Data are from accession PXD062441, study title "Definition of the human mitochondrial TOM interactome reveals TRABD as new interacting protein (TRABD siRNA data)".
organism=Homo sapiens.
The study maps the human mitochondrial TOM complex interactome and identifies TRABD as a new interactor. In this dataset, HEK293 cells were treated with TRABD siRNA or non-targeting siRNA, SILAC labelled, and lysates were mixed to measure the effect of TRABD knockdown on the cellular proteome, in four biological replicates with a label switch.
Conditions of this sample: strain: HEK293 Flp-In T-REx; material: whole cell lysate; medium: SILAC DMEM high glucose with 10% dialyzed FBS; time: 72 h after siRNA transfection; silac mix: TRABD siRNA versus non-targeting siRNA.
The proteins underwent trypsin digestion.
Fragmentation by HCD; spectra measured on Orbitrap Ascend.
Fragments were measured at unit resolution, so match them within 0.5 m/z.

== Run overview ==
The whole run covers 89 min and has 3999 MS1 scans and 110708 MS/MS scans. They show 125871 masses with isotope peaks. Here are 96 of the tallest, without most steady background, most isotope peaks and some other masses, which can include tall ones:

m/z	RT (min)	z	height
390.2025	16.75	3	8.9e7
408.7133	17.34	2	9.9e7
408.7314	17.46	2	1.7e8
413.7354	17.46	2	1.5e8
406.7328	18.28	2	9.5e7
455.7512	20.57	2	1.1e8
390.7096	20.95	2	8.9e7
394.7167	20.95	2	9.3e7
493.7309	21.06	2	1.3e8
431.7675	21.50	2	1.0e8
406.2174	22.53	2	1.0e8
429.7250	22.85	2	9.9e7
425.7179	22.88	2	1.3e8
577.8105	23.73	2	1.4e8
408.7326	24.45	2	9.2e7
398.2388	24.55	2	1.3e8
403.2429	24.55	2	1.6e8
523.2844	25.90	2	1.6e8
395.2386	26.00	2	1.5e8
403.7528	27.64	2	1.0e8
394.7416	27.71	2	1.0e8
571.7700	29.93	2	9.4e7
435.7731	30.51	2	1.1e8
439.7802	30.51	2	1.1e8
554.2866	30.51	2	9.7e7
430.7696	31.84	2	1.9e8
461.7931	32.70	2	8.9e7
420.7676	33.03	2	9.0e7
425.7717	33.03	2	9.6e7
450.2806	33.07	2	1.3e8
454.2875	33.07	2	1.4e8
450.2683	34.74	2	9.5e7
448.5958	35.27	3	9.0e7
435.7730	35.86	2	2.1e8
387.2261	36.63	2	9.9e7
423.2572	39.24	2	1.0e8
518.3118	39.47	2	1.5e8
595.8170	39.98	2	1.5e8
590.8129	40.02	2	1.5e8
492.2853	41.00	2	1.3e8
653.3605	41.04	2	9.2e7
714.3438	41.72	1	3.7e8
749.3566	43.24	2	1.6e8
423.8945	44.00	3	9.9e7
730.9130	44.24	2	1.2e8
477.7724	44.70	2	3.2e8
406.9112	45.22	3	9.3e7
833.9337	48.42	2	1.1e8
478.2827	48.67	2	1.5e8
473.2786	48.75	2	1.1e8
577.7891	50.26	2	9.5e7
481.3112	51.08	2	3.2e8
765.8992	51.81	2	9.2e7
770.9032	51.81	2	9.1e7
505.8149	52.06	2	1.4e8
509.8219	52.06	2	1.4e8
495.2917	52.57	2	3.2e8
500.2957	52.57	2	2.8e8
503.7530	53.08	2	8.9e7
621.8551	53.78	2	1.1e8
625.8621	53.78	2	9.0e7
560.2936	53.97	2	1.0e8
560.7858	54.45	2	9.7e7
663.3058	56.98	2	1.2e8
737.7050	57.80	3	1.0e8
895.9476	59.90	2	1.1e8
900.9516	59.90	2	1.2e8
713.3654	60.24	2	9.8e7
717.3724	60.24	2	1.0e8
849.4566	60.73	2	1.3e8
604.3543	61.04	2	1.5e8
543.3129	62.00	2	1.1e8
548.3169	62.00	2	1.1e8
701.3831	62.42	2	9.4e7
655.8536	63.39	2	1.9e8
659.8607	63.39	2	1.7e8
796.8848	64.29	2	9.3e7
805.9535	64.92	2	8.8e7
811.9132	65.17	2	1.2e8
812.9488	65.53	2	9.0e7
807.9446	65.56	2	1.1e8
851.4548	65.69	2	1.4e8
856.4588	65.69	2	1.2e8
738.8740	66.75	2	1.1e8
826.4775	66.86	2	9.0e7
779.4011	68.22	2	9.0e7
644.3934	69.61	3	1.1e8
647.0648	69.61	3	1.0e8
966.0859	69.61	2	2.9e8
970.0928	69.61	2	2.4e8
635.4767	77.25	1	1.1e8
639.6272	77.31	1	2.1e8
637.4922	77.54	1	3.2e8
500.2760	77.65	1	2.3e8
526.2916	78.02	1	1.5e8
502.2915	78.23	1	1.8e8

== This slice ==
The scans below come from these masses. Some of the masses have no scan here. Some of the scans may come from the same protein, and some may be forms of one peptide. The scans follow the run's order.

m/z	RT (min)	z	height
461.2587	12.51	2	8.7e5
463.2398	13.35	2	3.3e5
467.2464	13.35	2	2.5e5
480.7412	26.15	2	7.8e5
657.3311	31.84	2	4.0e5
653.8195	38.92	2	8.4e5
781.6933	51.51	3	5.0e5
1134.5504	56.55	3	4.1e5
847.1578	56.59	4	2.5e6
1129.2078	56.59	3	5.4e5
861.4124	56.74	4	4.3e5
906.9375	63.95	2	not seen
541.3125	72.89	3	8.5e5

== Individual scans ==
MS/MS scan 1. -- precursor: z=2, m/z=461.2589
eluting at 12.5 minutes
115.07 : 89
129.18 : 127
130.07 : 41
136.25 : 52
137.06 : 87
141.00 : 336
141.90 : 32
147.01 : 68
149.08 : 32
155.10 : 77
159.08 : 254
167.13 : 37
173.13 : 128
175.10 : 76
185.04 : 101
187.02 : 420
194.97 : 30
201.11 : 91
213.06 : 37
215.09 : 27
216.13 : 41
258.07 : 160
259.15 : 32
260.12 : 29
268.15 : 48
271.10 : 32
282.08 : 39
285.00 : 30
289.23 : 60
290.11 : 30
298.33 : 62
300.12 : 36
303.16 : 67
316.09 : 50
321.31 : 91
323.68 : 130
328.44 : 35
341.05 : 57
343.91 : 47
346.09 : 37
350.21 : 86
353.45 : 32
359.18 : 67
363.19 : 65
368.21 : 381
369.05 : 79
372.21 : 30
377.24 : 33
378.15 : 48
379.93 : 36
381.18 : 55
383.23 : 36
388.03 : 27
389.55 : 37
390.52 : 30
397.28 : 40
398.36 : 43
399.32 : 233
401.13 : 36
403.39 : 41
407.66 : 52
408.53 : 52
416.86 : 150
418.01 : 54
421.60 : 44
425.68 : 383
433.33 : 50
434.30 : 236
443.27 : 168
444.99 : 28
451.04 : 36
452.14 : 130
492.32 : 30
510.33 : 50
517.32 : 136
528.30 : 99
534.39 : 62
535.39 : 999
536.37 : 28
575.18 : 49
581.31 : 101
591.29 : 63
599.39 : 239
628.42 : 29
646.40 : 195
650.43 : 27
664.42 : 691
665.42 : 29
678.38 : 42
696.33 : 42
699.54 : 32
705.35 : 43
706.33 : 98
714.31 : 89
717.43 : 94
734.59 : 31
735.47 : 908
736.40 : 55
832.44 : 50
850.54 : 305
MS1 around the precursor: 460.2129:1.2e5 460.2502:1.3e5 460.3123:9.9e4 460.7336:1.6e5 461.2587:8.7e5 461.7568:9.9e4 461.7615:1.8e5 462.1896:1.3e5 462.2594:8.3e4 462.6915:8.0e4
Top hit: ADAETLR(+10)K(+8), probability 99%
Peak labels: 137.06 is y1-H2O, 155.10 is y1, 159.08 is a2, 187.02 is b2, 258.07 is b3, 321.31 is y2, 323.68 is y5-H2O++, 368.21 is y6++, 416.86 is y7-H2O++, 425.68 is y7++, 434.30 is y3, 452.14 is precursor-H2O++, 517.32 is y4-H2O, 535.39 is y4, 536.37 is y4 iso1, 646.40 is y5-H2O, 664.42 is y5, 665.42 is y5 iso1, 717.43 is y6-H2O, 735.47 is y6, 736.40 is y6 iso1, 832.44 is y7-H2O, 850.54 is y7

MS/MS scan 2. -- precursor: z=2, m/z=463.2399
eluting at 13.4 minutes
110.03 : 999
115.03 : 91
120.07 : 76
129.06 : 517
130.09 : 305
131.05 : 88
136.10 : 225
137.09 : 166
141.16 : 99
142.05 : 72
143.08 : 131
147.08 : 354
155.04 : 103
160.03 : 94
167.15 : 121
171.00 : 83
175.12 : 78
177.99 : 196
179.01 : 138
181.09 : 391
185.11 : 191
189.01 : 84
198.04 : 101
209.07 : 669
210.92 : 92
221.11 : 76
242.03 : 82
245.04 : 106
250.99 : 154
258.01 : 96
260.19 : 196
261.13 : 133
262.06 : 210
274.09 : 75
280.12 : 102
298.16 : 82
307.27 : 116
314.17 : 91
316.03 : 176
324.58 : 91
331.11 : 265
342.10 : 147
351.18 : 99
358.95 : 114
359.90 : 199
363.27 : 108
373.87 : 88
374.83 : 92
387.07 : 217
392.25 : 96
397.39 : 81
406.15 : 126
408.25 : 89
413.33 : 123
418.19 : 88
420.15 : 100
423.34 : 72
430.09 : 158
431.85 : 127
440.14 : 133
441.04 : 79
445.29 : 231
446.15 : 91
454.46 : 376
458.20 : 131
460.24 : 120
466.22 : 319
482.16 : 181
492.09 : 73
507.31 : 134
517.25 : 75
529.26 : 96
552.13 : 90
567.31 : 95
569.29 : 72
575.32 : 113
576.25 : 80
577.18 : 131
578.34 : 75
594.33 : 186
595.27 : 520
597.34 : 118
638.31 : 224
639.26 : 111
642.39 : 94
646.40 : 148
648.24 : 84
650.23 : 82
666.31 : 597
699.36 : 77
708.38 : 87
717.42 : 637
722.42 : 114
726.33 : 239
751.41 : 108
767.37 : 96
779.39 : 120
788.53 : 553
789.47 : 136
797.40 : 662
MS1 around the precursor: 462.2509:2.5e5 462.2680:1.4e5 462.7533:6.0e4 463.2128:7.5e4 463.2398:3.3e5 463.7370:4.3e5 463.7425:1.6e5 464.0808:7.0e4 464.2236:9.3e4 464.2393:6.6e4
Top hit: HAAADEALK, probability 99%
Peak labels: 129.06 is y1-H2O, 147.08 is y1, 181.09 is a2, 209.07 is b2, 260.19 is y2, 262.06 is b3-H2O, 280.12 is b3, 351.18 is b4, 454.46 is precursor-H2O++, 460.24 is y4, 466.22 is b5, 575.32 is y5, 595.27 is b6, 646.40 is y6, 648.24 is b7-H2O, 666.31 is b7, 699.36 is y7-H2O, 717.42 is y7, 779.39 is b8, 788.53 is y8, 789.47 is y8 iso1

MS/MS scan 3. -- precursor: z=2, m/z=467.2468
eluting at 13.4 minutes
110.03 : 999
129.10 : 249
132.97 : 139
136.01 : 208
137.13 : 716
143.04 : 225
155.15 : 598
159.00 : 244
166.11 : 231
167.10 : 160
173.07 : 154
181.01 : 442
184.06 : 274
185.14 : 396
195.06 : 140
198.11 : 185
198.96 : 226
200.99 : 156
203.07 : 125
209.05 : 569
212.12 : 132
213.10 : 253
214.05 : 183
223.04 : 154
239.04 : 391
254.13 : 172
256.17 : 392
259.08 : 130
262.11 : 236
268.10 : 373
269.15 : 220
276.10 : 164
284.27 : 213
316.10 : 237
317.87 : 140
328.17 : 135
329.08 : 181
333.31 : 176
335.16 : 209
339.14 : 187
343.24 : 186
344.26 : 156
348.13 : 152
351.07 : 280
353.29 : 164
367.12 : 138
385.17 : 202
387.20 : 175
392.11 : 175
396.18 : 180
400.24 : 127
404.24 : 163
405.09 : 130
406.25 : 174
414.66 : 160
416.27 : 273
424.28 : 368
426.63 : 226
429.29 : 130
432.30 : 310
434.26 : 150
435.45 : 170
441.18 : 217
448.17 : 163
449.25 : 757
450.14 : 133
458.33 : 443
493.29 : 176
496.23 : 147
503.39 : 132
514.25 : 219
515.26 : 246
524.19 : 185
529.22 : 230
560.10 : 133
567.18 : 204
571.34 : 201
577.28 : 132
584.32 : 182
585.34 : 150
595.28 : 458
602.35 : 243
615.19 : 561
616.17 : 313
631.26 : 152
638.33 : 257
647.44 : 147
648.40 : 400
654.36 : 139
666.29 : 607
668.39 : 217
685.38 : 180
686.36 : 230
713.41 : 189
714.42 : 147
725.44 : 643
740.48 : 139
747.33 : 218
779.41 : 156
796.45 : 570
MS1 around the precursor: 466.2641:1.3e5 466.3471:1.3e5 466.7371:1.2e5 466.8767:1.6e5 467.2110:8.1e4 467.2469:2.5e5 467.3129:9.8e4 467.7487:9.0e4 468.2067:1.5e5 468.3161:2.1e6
Relative to scan 2, this peptide measures about 8.01 Da heavier. Shared peaks include that scan's b2, b6, b7 and b8. Shifted by that mass: that scan's y1 to 155.15, y2 to 268.10, y6 to 654.36, y7 to 725.44, y8 to 796.45.
Top hit: HAAADEALK(+8), probability 99%
Peak labels: 137.13 is y1-H2O, 155.15 is y1, 181.01 is a2, 209.05 is b2, 262.11 is b3-H2O, 268.10 is y2, 448.17 is b5-H2O, 458.33 is precursor-H2O++, 577.28 is b6-H2O, 595.28 is b6, 654.36 is y6, 666.29 is b7, 725.44 is y7, 779.41 is b8, 796.45 is y8

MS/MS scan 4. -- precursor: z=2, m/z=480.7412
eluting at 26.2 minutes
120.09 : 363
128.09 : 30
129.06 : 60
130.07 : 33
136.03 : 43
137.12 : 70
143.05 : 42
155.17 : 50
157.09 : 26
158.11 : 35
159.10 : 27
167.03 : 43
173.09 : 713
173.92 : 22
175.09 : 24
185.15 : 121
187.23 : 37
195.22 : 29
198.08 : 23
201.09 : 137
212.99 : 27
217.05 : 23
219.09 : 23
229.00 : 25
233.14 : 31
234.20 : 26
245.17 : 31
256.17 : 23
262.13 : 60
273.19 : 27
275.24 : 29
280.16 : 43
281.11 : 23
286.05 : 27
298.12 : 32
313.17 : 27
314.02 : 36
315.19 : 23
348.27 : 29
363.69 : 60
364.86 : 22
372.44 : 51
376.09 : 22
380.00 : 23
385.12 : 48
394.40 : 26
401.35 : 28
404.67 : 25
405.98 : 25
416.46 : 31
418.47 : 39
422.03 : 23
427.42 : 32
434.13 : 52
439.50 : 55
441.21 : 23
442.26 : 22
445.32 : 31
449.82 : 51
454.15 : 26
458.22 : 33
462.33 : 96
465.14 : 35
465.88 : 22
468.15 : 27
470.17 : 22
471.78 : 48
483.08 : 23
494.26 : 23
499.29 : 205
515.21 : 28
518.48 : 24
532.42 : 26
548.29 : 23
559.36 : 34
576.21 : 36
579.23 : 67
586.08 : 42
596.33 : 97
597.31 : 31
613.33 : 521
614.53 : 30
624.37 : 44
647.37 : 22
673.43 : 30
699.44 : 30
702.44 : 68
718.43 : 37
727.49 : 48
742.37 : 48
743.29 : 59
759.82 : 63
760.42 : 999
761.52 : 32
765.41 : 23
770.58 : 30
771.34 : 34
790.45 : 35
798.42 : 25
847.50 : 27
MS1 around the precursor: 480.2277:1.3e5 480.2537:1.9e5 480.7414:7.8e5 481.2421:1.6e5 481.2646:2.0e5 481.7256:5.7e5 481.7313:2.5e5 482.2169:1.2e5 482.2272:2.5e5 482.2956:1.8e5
Top hit: SLFNNAER(+10), probability 99%
Peak labels: 120.09 is imm F, 173.09 is a2, 185.15 is y1, 201.09 is b2, 348.27 is b3, 462.33 is b4, 499.29 is y4, 576.21 is b5, 596.33 is y5-NH3, 597.31 is y5-NH3 iso1, 613.33 is y5, 614.53 is y5 iso1, 647.37 is b6, 742.37 is y6-H2O, 760.42 is y6, 761.52 is y6 iso1

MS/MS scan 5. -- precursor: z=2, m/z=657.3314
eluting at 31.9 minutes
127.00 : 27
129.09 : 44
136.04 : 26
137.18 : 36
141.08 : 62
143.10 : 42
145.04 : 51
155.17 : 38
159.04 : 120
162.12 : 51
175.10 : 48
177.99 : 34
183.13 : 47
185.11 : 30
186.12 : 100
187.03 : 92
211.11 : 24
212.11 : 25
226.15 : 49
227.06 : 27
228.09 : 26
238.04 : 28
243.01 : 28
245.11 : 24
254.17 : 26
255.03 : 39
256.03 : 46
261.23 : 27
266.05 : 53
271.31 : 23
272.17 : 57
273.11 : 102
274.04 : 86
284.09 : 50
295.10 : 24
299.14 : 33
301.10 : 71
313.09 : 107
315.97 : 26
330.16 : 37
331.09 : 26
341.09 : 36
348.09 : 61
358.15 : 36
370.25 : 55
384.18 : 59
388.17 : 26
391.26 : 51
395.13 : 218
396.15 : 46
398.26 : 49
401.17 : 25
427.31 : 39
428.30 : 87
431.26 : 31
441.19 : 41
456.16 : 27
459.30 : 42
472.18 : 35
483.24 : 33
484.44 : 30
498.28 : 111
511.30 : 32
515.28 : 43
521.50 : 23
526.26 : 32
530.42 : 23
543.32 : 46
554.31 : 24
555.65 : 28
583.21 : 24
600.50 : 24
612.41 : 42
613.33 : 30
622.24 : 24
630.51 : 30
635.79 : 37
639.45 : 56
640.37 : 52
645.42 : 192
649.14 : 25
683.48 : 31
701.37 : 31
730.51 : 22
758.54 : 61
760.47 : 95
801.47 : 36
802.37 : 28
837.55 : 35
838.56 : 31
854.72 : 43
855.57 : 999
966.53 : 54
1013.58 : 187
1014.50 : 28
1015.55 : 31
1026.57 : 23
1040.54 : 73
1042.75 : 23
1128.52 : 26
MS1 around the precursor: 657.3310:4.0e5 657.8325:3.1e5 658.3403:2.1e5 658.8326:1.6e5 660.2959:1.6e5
Top hit: DASGQPIFNASAK(+8), probability 99%
Peak labels: 155.17 is y1, 159.04 is a2, 187.03 is b2, 226.15 is y2, 256.03 is b3-H2O, 274.04 is b3, 313.09 is b4-H2O or y3, 384.18 is y4, 428.30 is y8++, 431.26 is a5, 441.19 is b5-H2O, 498.28 is y5, 645.42 is y6, 855.57 is y8, 966.53 is y9-NH3, 1040.54 is y10

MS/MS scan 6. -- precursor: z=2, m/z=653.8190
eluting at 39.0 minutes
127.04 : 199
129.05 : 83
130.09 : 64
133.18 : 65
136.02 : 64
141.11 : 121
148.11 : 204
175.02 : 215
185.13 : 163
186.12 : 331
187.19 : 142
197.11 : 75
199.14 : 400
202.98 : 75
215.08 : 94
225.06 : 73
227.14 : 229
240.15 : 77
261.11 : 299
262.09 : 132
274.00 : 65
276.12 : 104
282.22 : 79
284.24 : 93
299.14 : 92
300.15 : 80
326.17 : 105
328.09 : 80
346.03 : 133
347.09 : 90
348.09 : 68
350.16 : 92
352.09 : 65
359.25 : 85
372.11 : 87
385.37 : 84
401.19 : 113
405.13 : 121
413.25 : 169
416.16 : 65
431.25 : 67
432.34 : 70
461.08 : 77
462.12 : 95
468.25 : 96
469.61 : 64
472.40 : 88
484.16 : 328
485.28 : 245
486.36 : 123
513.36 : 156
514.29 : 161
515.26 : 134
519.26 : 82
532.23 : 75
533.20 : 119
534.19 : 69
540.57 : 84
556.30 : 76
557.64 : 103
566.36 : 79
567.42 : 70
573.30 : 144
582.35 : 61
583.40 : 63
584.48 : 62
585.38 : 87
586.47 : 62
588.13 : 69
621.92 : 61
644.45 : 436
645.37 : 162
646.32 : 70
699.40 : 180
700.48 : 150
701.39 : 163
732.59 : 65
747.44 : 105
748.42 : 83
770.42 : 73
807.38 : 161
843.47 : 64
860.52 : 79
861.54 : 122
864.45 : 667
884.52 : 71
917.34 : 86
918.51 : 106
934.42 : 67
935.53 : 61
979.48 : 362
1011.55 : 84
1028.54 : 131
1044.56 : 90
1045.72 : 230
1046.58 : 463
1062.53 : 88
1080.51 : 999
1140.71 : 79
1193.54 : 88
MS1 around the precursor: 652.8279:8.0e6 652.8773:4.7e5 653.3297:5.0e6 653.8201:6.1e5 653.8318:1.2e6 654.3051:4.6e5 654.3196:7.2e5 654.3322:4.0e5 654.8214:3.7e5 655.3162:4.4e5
Top hit: LLTDGYAC(cam)EVR(+10), probability 99%
Peak labels: 136.02 is imm Y, 185.13 is y1, 199.14 is a2, 227.14 is b2, 284.24 is y2, 413.25 is y3, 556.30 is y4-NH3, 573.30 is y4, 644.45 is y5, 807.38 is y6, 864.45 is y7, 979.48 is y8, 1080.51 is y9, 1193.54 is y10

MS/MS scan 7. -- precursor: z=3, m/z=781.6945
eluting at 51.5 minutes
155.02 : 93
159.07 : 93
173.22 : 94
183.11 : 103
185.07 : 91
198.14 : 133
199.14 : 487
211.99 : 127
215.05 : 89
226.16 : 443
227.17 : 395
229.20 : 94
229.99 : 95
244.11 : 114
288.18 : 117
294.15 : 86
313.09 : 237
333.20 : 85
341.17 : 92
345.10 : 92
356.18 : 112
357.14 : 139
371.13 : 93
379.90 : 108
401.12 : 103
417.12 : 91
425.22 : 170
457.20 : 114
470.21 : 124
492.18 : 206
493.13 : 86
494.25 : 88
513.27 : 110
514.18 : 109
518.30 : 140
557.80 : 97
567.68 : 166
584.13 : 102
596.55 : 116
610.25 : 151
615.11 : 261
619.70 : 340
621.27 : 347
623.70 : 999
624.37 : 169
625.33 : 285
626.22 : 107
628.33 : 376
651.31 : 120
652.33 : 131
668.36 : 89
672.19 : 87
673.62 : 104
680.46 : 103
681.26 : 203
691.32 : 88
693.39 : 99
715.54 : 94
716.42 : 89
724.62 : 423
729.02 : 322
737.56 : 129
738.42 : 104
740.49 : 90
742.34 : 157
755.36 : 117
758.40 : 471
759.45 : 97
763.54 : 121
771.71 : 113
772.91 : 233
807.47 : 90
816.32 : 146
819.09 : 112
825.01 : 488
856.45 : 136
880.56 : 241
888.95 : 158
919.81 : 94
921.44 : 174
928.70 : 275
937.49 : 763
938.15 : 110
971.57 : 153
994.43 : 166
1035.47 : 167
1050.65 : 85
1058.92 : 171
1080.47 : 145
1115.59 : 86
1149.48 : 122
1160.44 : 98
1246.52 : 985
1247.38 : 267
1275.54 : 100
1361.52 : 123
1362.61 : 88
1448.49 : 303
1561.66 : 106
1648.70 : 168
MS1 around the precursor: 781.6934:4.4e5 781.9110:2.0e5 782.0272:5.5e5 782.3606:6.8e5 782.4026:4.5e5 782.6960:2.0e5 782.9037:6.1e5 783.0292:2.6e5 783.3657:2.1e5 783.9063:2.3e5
Top hit: ILENPQSLSDPNNYHEFC(cam)R(+10), probability 99%
Peak labels: 173.22 is y2++, 185.07 is y1, 199.14 is a2, 345.10 is y2, 356.18 is b3, 379.90 is y5++, 470.21 is b4, 492.18 is y3, 493.13 is y3 iso1, 518.30 is y7++, 621.27 is y4, 623.70 is y9++, 681.26 is y10++, 724.62 is y11++, 758.40 is y5, 759.45 is y5 iso1, 825.01 is y13++, 888.95 is y14++, 921.44 is y6, 937.49 is y15++, 994.43 is y16++, 1035.47 is y7, 1058.92 is y17++, 1080.47 is b18++ or b10-NH3, 1115.59 is y18++, 1149.48 is y8, 1246.52 is y9, 1247.38 is y9 iso1, 1361.52 is y10, 1362.61 is y10 iso1, 1448.49 is y11, 1561.66 is y12, 1648.70 is y13

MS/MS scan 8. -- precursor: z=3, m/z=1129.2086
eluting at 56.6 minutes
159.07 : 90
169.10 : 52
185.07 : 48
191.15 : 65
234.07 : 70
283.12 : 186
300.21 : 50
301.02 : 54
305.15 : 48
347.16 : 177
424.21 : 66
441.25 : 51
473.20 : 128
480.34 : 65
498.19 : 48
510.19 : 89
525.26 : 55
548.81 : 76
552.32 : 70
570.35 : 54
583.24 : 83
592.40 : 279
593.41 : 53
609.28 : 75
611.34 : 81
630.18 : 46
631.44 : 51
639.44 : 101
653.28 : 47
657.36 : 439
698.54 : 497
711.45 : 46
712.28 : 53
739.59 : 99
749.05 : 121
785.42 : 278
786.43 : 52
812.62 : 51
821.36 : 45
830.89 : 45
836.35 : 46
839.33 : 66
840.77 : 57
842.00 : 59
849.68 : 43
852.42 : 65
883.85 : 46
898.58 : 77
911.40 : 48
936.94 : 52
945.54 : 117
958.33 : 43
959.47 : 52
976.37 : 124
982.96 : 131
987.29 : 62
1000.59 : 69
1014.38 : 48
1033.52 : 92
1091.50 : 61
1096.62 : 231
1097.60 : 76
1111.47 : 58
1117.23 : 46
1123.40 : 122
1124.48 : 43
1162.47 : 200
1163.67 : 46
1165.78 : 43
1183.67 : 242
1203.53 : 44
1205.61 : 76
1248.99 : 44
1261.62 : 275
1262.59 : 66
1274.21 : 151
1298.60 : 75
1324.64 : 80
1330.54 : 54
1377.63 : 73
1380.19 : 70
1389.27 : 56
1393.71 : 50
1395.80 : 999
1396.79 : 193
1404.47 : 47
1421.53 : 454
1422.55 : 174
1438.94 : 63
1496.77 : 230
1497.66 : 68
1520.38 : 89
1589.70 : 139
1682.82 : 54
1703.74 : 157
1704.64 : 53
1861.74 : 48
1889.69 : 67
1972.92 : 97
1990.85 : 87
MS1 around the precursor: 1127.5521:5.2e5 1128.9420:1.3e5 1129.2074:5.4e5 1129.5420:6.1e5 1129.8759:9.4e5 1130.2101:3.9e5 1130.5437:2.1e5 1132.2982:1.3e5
Top hit: AFQYVETHGEVC(cam)PANWTPDSPTIKPSPAASK, probability 99%
Peak labels: 159.07 is imm W, 191.15 is a2, 234.07 is y2, 305.15 is y3, 347.16 is b3, 473.20 is y5, 510.19 is b4, 548.81 is y11++, 592.40 is y12++ or b5-NH3, 609.28 is b5, 631.44 is b11++, 657.36 is y7, 698.54 is y14++, 711.45 is b12++, 749.05 is y15++, 785.42 is y8, 786.43 is y8 iso1, 821.36 is b7-H2O, 839.33 is b7, 842.00 is y16++, 852.42 is b15++, 898.58 is y9, 945.54 is b16++, 976.37 is b8, 982.96 is y19++, 1033.52 is b9, 1096.62 is y11, 1097.60 is y11 iso1, 1123.40 is precursor-H2O+++, 1162.47 is b10, 1163.67 is b10 iso1, 1183.67 is y12, 1205.61 is y23++, 1261.62 is b11, 1262.59 is b11 iso1, 1274.21 is y24++, 1298.60 is y13, 1324.64 is y25++, 1377.63 is y14-H2O, 1380.19 is y26-H2O++, 1389.27 is y26++, 1395.80 is y14, 1396.79 is y14 iso1, 1421.53 is b12, 1422.55 is b12 iso1, 1496.77 is y15, 1497.66 is y15 iso1, 1520.38 is y28++, 1589.70 is b14, 1682.82 is y16, 1703.74 is b15, 1704.64 is b15 iso1, 1889.69 is b16, 1972.92 is b17-H2O, 1990.85 is b17

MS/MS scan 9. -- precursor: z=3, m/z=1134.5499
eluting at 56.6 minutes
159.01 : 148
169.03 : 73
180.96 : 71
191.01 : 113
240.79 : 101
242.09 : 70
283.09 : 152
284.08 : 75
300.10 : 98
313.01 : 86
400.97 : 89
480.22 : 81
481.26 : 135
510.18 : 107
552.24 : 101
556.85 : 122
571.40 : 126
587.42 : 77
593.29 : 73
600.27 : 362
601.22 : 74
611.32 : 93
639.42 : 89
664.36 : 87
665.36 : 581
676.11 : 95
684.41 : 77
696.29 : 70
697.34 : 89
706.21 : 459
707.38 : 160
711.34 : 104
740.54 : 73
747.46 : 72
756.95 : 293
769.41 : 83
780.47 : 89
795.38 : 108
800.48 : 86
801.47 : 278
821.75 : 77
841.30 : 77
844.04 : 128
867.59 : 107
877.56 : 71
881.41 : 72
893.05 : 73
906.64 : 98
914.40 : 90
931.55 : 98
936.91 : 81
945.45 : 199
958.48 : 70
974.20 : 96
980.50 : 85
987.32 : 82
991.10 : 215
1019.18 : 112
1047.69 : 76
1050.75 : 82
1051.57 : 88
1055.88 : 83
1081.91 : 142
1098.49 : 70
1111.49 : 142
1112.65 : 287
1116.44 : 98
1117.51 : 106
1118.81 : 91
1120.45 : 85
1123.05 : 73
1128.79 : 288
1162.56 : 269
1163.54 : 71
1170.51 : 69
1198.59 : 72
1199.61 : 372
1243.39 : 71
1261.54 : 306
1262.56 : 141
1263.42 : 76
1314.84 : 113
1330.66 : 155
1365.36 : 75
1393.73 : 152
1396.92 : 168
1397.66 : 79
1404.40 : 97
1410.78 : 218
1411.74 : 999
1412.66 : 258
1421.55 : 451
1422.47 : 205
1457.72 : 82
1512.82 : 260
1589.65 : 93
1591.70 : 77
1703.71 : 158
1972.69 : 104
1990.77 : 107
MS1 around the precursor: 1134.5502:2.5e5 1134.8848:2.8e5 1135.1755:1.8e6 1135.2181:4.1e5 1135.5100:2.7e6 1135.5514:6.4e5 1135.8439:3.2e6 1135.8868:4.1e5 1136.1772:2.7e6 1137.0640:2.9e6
Against scan 8, this peptide measures about 16.02 Da heavier. Recurring here: that scan's b4, b10, b11, b12, b12++, b14, b15 and b17. Moved by the same mass, divided by the ion's charge: scan 8's y8 to 801.47, y9 to 914.40, y11 to 1112.65, y11++ to 556.85, y12 to 1199.61.
Top hit: AFQYVETHGEVC(cam)PANWTPDSPTIK(+8)PSPAASK(+8), probability 99%
Peak labels: 159.01 is imm W, 191.01 is a2, 242.09 is y2, 481.26 is y5, 510.18 is b4, 556.85 is y11++, 600.27 is y12++, 665.36 is y7, 706.21 is y14++, 711.34 is b12++, 747.46 is y21+++, 756.95 is y15++, 795.38 is b14++, 801.47 is y8, 914.40 is y9, 936.91 is b16-NH3++ or b16-H2O++, 945.45 is b16++ or b25+++, 958.48 is b8-H2O, 991.10 is y19++, 1019.18 is y28+++, 1112.65 is y11, 1120.45 is y21++, 1128.79 is precursor-H2O+++, 1162.56 is b10, 1163.54 is b10 iso1, 1199.61 is y12, 1261.54 is b11, 1262.56 is b11 iso1, 1314.84 is y13, 1393.73 is y14-H2O, 1397.66 is y26++, 1411.74 is y14, 1412.66 is y14 iso1, 1421.55 is b12, 1422.47 is b12 iso1, 1512.82 is y15, 1589.65 is b14, 1703.71 is b15, 1990.77 is b17

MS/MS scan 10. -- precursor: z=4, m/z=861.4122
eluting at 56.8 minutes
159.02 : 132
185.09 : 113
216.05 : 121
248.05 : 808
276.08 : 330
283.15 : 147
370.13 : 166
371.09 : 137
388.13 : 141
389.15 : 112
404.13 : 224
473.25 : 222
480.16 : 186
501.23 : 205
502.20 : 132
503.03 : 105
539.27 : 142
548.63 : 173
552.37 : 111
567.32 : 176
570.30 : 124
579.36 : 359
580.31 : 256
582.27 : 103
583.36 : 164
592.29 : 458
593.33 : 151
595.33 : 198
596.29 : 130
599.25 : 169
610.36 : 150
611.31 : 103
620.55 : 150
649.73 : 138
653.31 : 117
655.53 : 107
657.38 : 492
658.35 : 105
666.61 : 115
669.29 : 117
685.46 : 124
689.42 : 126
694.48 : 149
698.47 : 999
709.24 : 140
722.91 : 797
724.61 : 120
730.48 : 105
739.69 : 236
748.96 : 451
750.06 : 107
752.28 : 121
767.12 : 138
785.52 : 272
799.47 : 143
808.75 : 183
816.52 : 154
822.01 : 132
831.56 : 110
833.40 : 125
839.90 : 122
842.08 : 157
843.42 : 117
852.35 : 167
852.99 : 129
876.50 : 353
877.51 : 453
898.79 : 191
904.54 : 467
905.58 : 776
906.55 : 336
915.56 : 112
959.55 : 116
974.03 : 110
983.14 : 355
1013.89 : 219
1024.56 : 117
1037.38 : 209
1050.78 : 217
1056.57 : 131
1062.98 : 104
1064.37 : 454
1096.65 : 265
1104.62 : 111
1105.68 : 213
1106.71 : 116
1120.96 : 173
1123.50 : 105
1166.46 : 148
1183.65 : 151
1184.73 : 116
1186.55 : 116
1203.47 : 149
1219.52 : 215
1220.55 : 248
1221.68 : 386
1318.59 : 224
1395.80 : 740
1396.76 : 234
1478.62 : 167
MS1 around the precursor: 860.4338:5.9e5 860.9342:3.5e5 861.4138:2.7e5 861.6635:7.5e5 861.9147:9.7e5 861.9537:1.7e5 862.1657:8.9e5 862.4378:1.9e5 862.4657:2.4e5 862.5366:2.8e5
Top hit: (cam)-AFQYVETHGEVC(cam)PANWTPDSPTIKPSPAASK, probability 35%
Peak labels: 159.02 is imm W, 248.05 is a2, 276.08 is b2, 404.13 is b3, 473.25 is y5, 539.27 is a4, 567.32 is b4, 592.29 is y12++, 610.36 is b10++, 657.38 is y7, 658.35 is y7 iso1, 698.47 is y14++, 748.96 is y15++, 785.52 is y8, 842.08 is y16++, 974.03 is b16++ or y19-H2O++, 983.14 is y19++, 1024.56 is b17++, 1062.98 is y20++, 1096.65 is y11, 1183.65 is y12, 1184.73 is y12 iso1, 1219.52 is b10, 1318.59 is b11, 1395.80 is y14, 1396.76 is y14 iso1, 1478.62 is b12

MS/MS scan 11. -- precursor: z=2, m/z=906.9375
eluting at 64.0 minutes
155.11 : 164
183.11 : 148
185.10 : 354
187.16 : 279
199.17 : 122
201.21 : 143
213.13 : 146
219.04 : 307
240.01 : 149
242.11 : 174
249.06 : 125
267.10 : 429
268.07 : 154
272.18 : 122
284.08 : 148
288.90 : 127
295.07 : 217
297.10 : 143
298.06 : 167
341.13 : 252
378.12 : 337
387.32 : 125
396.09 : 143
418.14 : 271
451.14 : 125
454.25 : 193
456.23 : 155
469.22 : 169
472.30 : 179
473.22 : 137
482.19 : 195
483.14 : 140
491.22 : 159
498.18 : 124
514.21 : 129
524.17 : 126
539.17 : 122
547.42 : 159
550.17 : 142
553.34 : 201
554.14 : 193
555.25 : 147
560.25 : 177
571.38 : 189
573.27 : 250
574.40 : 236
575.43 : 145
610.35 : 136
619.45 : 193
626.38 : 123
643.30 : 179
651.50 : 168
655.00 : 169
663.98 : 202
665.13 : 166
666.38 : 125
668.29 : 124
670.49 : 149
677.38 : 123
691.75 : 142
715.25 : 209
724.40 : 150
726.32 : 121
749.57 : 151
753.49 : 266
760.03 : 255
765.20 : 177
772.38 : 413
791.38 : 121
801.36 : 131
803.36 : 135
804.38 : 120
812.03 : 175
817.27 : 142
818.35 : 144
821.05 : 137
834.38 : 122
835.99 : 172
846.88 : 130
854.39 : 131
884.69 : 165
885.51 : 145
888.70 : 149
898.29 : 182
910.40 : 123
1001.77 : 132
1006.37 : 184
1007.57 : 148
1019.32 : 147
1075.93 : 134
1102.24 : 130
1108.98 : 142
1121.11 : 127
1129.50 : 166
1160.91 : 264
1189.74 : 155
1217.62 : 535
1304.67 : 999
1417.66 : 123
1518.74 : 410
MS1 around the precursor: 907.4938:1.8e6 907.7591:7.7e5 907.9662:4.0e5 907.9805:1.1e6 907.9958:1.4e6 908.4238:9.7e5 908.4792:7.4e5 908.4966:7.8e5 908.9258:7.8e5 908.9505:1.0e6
Top hit: YMTISGFQIEETIDR(+10), probability 99%
Peak labels: 185.10 is y1, 267.10 is a2, 295.07 is b2, 378.12 is b3-H2O, 396.09 is b3, 491.22 is b4-H2O, 514.21 is y4, 643.30 is y5, 760.03 is y13++, 772.38 is y6, 885.51 is y7, 910.40 is b8-H2O, 1217.62 is y10, 1304.67 is y11, 1417.66 is y12, 1518.74 is y13

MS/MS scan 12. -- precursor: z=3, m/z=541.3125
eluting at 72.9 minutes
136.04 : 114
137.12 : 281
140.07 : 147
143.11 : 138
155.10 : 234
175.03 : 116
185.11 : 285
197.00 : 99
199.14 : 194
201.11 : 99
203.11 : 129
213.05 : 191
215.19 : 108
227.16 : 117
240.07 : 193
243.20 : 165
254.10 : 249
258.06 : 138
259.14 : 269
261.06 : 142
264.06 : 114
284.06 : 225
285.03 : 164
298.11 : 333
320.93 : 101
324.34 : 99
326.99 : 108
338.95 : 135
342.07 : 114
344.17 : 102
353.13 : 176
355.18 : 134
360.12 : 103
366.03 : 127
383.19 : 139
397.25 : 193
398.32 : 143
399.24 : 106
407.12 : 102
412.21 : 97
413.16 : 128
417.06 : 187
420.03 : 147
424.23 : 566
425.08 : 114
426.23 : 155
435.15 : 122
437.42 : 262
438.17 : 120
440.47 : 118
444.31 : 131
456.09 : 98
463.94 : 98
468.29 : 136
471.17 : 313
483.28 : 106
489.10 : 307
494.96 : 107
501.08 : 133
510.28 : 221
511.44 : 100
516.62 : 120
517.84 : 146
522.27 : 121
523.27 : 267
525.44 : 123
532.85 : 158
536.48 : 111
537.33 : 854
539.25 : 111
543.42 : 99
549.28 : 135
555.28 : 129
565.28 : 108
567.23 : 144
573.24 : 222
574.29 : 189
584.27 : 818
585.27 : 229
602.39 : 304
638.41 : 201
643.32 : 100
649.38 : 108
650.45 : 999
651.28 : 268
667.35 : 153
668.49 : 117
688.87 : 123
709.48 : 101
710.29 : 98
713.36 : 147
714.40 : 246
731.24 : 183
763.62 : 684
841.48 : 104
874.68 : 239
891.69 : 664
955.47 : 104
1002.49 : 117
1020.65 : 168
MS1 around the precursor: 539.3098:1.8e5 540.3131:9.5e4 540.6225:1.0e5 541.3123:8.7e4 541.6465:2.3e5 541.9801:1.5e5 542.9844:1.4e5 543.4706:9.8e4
Top hit: ETSGNLEQLLLAVVK(+8), probability 99%
Peak labels: 155.10 is y1, 203.11 is a2, 254.10 is y2, 353.13 is y3, 424.23 is y4, 425.08 is y4 iso1, 471.17 is b5-H2O, 489.10 is b5, 537.33 is y5, 543.42 is b10++, 584.27 is b6-H2O, 585.27 is b6-H2O iso1, 602.39 is b6, 650.45 is y6, 651.28 is y6 iso1, 731.24 is b7, 763.62 is y7, 891.69 is y8, 1020.65 is y9

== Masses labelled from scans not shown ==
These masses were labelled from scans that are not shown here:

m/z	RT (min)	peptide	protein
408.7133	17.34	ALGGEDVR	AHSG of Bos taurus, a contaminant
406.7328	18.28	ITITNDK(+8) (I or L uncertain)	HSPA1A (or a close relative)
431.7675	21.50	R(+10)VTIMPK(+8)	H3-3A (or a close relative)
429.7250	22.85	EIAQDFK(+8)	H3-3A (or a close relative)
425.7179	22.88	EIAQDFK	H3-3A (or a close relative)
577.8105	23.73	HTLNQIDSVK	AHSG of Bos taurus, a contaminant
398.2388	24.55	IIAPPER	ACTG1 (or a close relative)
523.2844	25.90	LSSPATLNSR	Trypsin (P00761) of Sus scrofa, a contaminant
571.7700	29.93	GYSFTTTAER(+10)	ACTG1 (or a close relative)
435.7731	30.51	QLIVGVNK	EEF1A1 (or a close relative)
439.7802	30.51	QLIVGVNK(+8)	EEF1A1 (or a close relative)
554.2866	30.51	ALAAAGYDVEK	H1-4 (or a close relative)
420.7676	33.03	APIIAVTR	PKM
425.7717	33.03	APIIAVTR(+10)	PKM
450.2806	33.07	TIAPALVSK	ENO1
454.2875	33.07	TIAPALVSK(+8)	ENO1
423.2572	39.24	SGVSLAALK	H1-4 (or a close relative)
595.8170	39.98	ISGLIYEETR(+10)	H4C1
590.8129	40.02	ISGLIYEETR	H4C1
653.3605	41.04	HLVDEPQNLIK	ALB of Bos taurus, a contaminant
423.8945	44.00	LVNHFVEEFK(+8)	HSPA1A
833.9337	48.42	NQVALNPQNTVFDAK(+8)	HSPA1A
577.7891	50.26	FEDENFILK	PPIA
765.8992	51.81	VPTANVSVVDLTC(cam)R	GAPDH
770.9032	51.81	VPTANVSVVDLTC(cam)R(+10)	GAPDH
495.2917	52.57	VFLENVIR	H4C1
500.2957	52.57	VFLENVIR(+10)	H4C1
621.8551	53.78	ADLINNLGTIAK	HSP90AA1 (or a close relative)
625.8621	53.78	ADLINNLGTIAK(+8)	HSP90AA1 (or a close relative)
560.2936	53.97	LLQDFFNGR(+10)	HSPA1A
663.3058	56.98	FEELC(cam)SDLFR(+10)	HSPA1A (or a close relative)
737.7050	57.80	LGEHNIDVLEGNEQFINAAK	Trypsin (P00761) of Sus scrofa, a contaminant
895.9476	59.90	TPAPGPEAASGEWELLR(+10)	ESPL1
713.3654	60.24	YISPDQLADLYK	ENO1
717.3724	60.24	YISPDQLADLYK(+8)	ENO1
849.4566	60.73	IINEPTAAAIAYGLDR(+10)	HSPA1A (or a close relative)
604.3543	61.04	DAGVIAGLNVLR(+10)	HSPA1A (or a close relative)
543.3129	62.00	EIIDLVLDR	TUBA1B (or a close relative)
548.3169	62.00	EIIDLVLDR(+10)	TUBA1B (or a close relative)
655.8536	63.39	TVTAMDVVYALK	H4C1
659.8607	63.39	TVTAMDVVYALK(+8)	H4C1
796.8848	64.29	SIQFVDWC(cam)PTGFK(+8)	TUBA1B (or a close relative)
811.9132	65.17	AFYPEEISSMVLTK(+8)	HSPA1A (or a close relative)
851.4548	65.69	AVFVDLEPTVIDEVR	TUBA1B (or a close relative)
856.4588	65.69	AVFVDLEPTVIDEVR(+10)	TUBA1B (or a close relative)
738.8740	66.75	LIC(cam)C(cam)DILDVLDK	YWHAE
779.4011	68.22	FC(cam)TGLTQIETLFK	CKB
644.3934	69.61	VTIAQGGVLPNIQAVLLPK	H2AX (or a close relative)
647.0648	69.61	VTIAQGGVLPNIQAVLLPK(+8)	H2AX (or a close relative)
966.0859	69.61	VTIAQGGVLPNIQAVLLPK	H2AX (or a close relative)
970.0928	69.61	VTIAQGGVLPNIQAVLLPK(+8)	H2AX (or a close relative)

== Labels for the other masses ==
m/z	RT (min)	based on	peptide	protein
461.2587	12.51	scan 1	ADAETLR(+10)K(+8)	ANXA5
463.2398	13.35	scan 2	HAAADEALK	NKRF
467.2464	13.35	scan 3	HAAADEALK(+8)	NKRF
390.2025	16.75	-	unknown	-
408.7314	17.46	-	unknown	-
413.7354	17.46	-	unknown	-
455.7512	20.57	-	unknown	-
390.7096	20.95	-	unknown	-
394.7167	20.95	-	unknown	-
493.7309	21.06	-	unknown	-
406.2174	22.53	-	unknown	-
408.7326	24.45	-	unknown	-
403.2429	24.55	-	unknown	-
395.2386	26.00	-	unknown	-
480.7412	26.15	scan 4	SLFNNAER(+10)	XPO7
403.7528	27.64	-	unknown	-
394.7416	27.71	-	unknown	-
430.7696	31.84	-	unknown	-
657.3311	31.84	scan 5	DASGQPIFNASAK(+8)	NKRF
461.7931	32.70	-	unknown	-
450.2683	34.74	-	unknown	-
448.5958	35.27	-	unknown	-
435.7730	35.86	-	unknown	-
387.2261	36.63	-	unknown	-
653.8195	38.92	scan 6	LLTDGYAC(cam)EVR(+10)	NKRF
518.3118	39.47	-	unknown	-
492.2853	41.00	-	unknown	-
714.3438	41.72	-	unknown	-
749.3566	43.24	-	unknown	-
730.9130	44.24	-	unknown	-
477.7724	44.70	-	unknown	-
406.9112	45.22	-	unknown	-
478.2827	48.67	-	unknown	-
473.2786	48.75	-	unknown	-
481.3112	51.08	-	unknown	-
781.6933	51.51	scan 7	ILENPQSLSDPNNYHEFC(cam)R(+10)	XPO7
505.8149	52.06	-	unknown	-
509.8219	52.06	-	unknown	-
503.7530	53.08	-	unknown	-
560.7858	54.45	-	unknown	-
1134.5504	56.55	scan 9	AFQYVETHGEVC(cam)PANWTPDSPTIK(+8)PSPAASK(+8)	PRDX3
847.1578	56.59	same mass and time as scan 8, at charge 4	AFQYVETHGEVC(cam)PANWTPDSPTIKPSPAASK	PRDX3
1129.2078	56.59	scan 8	AFQYVETHGEVC(cam)PANWTPDSPTIKPSPAASK	PRDX3
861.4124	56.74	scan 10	(cam)-AFQYVETHGEVC(cam)PANWTPDSPTIKPSPAASK (only a guess)	PRDX3, if the peptide is right
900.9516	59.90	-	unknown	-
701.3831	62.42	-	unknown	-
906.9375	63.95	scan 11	YMTISGFQIEETIDR(+10)	ANXA5
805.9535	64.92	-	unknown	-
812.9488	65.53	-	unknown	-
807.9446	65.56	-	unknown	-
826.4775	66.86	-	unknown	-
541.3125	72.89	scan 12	ETSGNLEQLLLAVVK(+8)	ANXA5
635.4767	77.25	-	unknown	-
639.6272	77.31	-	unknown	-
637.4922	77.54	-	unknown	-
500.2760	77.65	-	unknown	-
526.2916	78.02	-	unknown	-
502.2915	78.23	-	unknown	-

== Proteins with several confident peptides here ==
- Scans 1, 11 and 12: 3 peptides of Annexin A5 (ANXA5, P08758). These scans cover residues 19-26 and 213-242 of its 320 residues.
- Scans 2, 3, 5 and 6: 3 peptides of NF-kappa-B-repressing factor (NKRF, O15226). These scans cover residues 235-245, 323-335 and 399-407 of its 690 residues.
- Scans 4 and 7: 2 peptides of Exportin-7 (XPO7, Q9UIA9). These scans cover residues 293-300 and 314-332 of its 1087 residues.